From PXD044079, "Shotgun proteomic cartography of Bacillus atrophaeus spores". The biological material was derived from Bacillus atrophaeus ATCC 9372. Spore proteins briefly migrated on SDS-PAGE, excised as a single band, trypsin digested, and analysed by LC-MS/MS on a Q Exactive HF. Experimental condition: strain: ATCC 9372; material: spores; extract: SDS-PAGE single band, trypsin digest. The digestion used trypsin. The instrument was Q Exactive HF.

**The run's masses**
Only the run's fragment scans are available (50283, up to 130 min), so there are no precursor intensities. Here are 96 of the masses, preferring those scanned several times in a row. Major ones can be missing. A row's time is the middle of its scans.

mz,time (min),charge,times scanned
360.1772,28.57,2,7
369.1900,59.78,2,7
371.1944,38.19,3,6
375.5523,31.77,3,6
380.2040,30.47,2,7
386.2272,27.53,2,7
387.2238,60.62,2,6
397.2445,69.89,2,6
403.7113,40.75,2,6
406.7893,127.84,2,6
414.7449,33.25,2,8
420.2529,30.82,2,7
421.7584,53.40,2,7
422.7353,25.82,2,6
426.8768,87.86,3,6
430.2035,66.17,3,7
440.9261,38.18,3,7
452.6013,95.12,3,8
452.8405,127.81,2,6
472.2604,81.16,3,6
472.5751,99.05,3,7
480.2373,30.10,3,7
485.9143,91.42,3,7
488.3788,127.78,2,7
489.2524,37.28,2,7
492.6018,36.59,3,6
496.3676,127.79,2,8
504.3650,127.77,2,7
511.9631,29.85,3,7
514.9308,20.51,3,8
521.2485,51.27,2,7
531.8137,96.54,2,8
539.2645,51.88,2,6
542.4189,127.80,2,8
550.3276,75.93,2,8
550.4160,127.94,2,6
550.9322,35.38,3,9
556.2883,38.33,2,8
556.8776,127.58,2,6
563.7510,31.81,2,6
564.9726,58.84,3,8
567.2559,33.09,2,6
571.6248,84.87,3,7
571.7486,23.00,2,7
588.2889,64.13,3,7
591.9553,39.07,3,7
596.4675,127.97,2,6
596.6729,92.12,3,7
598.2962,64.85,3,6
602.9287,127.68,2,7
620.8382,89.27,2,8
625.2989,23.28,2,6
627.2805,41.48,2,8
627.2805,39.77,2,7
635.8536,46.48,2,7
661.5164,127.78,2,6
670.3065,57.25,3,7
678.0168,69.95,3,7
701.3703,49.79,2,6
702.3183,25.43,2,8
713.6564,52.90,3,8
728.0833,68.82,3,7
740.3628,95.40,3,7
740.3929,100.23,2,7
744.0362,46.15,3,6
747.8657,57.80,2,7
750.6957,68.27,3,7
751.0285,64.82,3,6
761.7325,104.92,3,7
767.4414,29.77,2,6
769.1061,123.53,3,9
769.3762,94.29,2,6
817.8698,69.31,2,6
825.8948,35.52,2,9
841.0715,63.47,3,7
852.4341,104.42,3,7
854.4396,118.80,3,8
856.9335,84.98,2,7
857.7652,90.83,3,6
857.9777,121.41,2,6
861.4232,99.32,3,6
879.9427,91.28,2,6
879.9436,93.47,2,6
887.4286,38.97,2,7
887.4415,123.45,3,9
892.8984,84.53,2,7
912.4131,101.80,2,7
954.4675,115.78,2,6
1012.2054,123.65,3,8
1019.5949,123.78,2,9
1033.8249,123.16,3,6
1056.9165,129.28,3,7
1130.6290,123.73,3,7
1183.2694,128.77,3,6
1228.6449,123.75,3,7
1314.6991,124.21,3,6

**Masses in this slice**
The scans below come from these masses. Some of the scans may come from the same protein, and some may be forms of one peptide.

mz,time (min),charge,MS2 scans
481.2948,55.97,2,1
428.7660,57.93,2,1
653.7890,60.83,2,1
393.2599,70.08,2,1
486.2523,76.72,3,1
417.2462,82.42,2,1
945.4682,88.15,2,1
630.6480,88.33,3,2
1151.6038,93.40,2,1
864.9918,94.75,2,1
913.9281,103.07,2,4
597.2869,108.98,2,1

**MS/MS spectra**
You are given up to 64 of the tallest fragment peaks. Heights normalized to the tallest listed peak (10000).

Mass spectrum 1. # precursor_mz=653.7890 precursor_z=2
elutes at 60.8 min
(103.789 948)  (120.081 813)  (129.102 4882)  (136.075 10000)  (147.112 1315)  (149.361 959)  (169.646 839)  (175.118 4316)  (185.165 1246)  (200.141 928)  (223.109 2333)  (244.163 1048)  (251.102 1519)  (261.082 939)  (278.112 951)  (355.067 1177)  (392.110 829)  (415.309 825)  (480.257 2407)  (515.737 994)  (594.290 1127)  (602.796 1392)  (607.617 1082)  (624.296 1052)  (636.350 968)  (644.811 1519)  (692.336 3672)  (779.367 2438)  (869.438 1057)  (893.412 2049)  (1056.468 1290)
Top hit: YSYNSPDSFAR (secure, 99%)
Fragment assignments:
- 136.075: imm Y
- 175.118: y1
- 692.336: y6
- 779.367: y7
- 480.257: y4
- 223.109: a2
- 893.412: y8
- 251.102: b2
- 1056.468: y9
- 278.112: YN internal
- 120.081: imm F

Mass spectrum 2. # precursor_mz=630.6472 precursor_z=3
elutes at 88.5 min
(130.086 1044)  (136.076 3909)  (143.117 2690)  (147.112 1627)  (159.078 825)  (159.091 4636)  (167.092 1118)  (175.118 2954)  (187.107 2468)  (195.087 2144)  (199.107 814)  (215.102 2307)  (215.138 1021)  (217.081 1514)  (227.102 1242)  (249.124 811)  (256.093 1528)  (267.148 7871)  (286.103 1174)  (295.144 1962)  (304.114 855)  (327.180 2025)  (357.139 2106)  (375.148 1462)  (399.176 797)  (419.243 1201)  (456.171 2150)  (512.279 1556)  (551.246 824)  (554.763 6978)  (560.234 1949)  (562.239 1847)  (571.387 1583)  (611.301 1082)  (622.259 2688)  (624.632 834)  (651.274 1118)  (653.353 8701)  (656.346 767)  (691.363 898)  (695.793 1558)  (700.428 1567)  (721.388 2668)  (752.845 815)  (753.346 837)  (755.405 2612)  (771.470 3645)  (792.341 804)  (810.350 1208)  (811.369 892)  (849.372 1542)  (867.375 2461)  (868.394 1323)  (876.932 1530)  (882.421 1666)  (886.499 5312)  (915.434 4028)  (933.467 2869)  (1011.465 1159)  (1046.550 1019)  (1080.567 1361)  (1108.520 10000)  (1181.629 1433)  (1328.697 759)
Top hit: HGGFYFTGHDAEALLVR (secure, 99%)
Fragment assignments:
- 886.499: y8
- 136.076: imm Y
- 771.470: y7
- 175.118: y1
- 867.375: b8
- 195.087: b2
- 560.234: b10++
- 562.239: b5
- 571.387: y5
- 700.428: y6
- 695.793: b13++
- 512.279: y9++
- 849.372: b8-H2O
- 876.932: y16++
- 1181.629: y11
- 1080.567: y10
- 810.350: b7
- 167.092: a2
- 651.274: b12-H2O++
- 792.341: b7-H2O
- 399.176: b4
- 656.346: y12-NH3++
- 1328.697: y12

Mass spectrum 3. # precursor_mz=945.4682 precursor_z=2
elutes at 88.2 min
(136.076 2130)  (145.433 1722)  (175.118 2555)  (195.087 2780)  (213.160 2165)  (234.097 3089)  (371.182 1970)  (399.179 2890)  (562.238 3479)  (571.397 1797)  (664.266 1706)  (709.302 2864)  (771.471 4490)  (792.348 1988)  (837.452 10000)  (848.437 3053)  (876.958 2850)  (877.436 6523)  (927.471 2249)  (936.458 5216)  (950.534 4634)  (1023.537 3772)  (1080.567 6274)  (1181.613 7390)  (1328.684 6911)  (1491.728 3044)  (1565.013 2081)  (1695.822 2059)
Same neutral mass as scan 2, at another charge and at about the same time. Shared peaks include scan 2's b4, b5, y1, y5, y7, y10, y11 and y12.
Top hit: HGGFYFTGHDAEALLVR (secure, 99%)
Fragment assignments:
- 1181.613: y11
- 1328.684: y12
- 1080.567: y10
- 936.458: precursor-H2O++
- 771.471: y7
- 1023.537: y9
- 562.238: b5
- 234.097: b3-H2O
- 848.437: y15++
- 1491.728: y13
- 399.179: b4
- 709.302: b6
- 195.087: b2
- 175.118: y1
- 213.160: LV internal
- 136.076: imm Y
- 1695.822: y15
- 792.348: b7-H2O
- 371.182: a4
- 571.397: y5

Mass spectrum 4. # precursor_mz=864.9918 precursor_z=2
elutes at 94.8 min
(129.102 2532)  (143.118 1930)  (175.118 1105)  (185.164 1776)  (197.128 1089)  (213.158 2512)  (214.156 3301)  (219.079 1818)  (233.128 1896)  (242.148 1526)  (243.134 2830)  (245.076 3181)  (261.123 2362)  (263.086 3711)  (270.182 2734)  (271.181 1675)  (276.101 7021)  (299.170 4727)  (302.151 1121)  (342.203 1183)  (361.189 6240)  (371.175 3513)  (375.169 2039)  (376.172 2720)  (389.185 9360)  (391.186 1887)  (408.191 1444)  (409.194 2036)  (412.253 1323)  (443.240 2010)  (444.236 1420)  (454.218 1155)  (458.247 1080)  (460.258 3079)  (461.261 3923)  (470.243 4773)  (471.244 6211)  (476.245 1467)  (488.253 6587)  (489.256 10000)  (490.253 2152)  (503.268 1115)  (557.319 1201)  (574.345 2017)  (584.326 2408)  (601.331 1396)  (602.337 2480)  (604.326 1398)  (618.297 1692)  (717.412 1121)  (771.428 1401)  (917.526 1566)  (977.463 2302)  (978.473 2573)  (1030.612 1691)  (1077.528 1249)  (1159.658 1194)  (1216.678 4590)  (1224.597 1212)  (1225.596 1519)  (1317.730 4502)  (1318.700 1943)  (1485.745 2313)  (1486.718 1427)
Top hit: LGQLTGELSLIEKAEK (secure, 99%)
Fragment assignments:
- 299.170: b3
- 1216.678: y11
- 1317.730: y12
- 129.102: y1-H2O
- 143.118: a2
- 1030.612: y9
- 917.526: y8
- 771.428: y14-NH3++
- 604.326: y5
- 412.253: b4
- 1159.658: y10
- 717.412: y6

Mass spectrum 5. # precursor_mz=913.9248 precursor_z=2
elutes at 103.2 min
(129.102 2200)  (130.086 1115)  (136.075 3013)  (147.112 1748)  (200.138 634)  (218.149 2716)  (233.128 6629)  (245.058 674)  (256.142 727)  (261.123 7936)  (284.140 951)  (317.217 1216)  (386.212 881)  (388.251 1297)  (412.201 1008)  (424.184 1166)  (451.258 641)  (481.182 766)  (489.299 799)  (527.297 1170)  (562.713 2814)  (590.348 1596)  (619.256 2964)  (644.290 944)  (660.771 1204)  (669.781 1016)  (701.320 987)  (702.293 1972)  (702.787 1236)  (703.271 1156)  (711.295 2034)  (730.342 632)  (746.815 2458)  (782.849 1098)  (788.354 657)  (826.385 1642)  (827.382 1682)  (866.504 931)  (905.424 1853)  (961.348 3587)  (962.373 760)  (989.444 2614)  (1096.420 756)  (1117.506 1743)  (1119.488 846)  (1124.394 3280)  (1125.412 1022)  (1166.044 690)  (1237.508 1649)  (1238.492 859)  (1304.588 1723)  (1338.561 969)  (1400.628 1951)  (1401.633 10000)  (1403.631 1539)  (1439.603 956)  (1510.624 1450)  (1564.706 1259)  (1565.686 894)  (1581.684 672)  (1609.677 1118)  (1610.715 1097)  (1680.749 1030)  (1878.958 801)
Top hit: none found

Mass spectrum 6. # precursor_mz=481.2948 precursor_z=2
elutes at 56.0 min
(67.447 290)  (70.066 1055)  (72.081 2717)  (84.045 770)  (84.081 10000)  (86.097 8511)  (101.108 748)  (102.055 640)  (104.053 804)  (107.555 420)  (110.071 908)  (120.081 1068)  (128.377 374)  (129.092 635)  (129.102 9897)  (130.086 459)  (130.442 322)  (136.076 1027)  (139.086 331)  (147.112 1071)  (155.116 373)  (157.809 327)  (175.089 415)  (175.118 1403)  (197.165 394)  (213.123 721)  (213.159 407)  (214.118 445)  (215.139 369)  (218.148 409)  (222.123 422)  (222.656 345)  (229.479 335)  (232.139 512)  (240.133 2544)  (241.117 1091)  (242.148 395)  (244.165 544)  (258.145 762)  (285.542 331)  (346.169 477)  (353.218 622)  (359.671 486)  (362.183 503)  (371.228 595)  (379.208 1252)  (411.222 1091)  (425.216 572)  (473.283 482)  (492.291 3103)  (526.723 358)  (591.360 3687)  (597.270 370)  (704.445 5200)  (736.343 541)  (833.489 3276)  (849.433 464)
Top hit: KEIVIFGR (secure, 99%)
Fragment assignments:
- 84.081: imm K-NH3
- 86.097: imm L/I
- 704.445: y6
- 591.360: y5
- 833.489: y7
- 492.291: y4
- 72.081: imm V
- 240.133: b2-H2O
- 175.118: y1
- 379.208: y3
- 241.117: b2-NH3
- 120.081: imm F
- 84.045: imm E-H2O
- 258.145: b2
- 101.108: a1
- 102.055: imm E
- 353.218: b3-H2O
- 371.228: b3
- 232.139: y2
- 362.183: y3-NH3
- 213.159: IV internal

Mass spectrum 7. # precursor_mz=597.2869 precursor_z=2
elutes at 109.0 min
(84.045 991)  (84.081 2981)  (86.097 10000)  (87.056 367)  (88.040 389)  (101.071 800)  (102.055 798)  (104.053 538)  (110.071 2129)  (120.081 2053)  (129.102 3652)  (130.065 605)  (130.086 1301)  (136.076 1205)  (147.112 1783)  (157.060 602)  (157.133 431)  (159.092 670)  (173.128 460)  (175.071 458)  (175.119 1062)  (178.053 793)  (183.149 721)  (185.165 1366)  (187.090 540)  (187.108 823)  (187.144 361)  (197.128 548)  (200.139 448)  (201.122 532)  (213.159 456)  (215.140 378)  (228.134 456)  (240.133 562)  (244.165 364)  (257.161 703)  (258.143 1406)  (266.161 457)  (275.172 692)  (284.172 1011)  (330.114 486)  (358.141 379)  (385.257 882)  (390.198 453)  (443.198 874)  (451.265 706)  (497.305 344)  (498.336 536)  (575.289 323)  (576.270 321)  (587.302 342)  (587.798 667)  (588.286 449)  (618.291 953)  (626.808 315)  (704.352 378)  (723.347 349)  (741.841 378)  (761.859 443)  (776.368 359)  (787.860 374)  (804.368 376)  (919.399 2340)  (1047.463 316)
Top hit: M[+15.9949]LD[-18.0106]LFWDQK (probable, 85%)
Fragment assignments:
- 86.097: imm L/I
- 129.102: y1-H2O
- 84.081: imm K-NH3
- 919.399: b7
- 120.081: imm F
- 147.112: y1
- 258.143: y2-NH3
- 130.086: y1-NH3
- 84.045: imm Q-NH3
- 618.291: b5
- 101.071: imm Q
- 257.161: y2-H2O
- 275.172: y2
- 159.092: imm W
- 197.128: b2-CH4SO
- 104.053: imm M
- 390.198: y3
- 588.286: precursor-H2O++
- 88.040: imm D
- 358.141: b3
- 804.368: b6
- 723.347: y5
- 576.270: y4
- 1047.463: b8

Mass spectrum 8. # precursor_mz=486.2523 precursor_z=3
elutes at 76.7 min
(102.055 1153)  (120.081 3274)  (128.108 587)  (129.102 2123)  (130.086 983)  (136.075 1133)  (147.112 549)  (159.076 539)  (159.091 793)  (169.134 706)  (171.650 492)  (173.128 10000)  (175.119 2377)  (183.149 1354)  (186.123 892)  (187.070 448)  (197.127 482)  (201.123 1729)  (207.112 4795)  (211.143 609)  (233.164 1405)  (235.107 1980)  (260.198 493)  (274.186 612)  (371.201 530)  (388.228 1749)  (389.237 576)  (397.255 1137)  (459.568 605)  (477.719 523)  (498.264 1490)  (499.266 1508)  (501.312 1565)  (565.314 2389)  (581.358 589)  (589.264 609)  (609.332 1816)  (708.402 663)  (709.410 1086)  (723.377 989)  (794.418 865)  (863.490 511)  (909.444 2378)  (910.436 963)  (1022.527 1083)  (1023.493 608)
Top hit: SISFIDANPDHLK (secure, 99%)
Fragment assignments:
- 173.128: a2
- 120.081: imm F
- 909.444: y8
- 129.102: y1-H2O
- 609.332: y5
- 201.123: b2
- 397.255: y3
- 1022.527: y9
- 723.377: y6
- 130.086: y1-NH3
- 794.418: y7
- 147.112: y1
- 260.198: y2

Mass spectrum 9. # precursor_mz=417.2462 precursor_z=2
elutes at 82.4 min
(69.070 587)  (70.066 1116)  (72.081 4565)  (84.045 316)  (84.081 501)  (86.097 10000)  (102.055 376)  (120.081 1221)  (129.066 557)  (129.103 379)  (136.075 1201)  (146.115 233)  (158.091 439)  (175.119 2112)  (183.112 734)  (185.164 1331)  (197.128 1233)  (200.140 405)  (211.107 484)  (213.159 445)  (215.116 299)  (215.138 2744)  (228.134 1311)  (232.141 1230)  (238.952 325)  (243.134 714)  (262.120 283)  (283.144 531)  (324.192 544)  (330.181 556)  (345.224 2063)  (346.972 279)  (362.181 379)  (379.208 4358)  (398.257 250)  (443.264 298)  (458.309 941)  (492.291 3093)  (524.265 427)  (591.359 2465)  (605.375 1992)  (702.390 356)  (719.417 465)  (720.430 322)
Compared with scan 6, the neutral mass is about 128.10 Da lighter. Shared peaks include scan 6's y1, y2, y3, y4 and y5. Moved by the same mass: scan 6's b3 to 243.134 (b2 here).
Top hit: EIVIFGR (secure, 99%)
Fragment assignments:
- 86.097: imm L/I
- 72.081: imm V
- 379.208: y3
- 492.291: y4
- 215.138: a2
- 591.359: y5
- 175.119: y1
- 185.164: IV-CO internal
- 232.141: y2
- 120.081: imm F
- 243.134: b2
- 324.192: b3-H2O
- 213.159: IV internal
- 158.091: y1-NH3
- 362.181: y3-NH3
- 102.055: a1
- 84.045: imm E-H2O
- 215.116: y2-NH3

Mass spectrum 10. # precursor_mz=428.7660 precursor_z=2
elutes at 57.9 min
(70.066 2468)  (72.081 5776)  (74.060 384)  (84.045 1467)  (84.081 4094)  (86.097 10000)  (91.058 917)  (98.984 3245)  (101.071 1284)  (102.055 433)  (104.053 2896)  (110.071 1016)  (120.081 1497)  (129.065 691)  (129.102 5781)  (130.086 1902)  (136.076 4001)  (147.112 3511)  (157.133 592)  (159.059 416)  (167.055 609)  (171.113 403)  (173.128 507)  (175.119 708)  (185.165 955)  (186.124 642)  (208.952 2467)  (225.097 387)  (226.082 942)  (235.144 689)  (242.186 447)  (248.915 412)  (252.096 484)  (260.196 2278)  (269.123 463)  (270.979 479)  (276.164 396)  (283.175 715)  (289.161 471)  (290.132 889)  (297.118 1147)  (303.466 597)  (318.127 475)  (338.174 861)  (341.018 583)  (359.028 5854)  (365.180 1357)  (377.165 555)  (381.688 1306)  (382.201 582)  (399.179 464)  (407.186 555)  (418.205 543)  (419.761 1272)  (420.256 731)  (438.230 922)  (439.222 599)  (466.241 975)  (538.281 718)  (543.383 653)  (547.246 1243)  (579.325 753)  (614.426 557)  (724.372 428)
Top hit: QNAIGILK (secure, 98%)
Fragment assignments:
- 86.097: imm L/I
- 129.102: y1-H2O
- 84.081: imm K-NH3
- 147.112: y1
- 260.196: y2
- 130.086: y1-NH3
- 84.045: imm Q-NH3
- 101.071: a1
- 419.761: precursor-H2O++
- 297.118: b3-NH3
- 466.241: b5-H2O
- 226.082: b2-NH3
- 579.325: b6-H2O
- 420.256: precursor-NH3++
- 543.383: y5
- 614.426: y6
- 242.186: y2-H2O
- 225.097: b2-H2O

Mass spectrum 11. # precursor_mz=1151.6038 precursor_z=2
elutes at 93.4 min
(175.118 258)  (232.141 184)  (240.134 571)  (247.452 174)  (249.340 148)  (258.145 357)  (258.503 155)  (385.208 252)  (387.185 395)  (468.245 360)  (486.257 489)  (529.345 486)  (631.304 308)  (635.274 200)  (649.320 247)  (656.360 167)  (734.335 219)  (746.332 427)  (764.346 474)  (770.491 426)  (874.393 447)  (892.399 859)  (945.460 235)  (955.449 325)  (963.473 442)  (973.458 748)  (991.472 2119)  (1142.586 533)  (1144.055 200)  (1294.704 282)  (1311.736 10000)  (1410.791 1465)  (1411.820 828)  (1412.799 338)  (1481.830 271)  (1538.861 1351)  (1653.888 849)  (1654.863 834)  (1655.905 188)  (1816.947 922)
Top hit: EKEVYDGAVPSGNSVAAVQLLR (secure, 99%)
Fragment assignments:
- 1311.736: y13
- 991.472: b9
- 1410.791: y14
- 1538.861: y16
- 1816.947: y18
- 892.399: b8
- 1653.888: y17
- 973.458: b9-H2O
- 240.134: b2-H2O
- 1142.586: precursor-H2O++
- 486.257: b4
- 529.345: y4
- 764.346: b6
- 874.393: b8-H2O
- 963.473: a9
- 746.332: b6-H2O
- 770.491: y7
- 387.185: b3
- 468.245: b4-H2O
- 258.145: b2
- 631.304: b5-H2O
- 1294.704: y13-NH3
- 1481.830: y15
- 175.118: y1
- 649.320: b5
- 656.360: y13++

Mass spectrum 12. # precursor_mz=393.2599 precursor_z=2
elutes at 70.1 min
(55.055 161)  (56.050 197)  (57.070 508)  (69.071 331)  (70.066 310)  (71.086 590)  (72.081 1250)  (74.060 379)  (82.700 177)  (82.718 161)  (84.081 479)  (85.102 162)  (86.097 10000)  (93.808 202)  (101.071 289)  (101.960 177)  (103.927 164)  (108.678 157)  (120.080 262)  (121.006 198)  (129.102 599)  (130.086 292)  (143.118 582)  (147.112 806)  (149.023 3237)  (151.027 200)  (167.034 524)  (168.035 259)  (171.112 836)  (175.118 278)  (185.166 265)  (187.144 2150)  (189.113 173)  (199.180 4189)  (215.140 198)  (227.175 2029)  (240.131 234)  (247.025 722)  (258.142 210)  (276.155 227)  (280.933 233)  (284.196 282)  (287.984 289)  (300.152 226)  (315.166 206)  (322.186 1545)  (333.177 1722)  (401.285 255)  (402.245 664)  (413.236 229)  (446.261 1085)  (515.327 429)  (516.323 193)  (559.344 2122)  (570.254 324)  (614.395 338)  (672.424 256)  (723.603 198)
Top hit: ILLIGEK (probable, 95%)
Fragment assignments:
- 86.097: imm L/I
- 199.180: a2
- 559.344: y5
- 227.175: b2
- 333.177: y3
- 446.261: y4
- 171.112: IG internal
- 147.112: y1
- 129.102: y1-H2O
- 143.118: IG-CO internal
- 84.081: imm K-NH3
- 130.086: y1-NH3
- 284.196: LIG internal
- 672.424: y6
- 413.236: LIGE internal
- 276.155: y2
- 300.152: IGE internal
- 258.142: y2-H2O
- 315.166: y3-H2O

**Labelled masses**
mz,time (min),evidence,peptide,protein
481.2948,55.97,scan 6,KEIVIFGR,Spermatogenesis-associated protein 20-like TRX domain-containing protein (A0ABM5M3A2)
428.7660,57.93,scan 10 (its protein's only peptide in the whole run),QNAIGILK,Motility protein (A0ABM5LZC2) (rests on one peptide)
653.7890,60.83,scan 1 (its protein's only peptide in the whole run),YSYNSPDSFAR,AraC/XylS family transcriptional regulator (A0ABM5LXH9) (rests on one peptide)
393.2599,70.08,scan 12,ILLIGEK,GerKC1 (A0ABM5M1Q6)
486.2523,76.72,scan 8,SISFIDANPDHLK,GerKC1 (A0ABM5M1Q6)
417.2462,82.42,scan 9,EIVIFGR,Spermatogenesis-associated protein 20-like TRX domain-containing protein (A0ABM5M3A2)
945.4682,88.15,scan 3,HGGFYFTGHDAEALLVR,Spermatogenesis-associated protein 20-like TRX domain-containing protein (A0ABM5M3A2)
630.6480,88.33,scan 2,HGGFYFTGHDAEALLVR,Spermatogenesis-associated protein 20-like TRX domain-containing protein (A0ABM5M3A2)
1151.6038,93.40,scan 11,EKEVYDGAVPSGNSVAAVQLLR,Spermatogenesis-associated protein 20-like TRX domain-containing protein (A0ABM5M3A2)
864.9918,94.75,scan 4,LGQLTGELSLIEKAEK,Spermatogenesis-associated protein 20-like TRX domain-containing protein (A0ABM5M3A2)
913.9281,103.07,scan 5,not assigned,-
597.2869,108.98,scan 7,M[+15.9949]LD[-18.0106]LFWDQK,Spermatogenesis-associated protein 20-like TRX domain-containing protein (A0ABM5M3A2)

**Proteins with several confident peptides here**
- Scans 2, 3, 4, 6, 7, 9 and 11: 6 peptides of Spermatogenesis-associated protein 20-like TRX domain-containing protein (BATR1942_18470, A0ABM5M3A2). These scans cover residues 509-572 and 603-610 of its 687 residues.
- Scans 8 and 12: 2 peptides of GerKC1 (BATR1942_15855, A0ABM5M1Q6). These scans cover residues 101-107 and 267-279 of its 377 residues.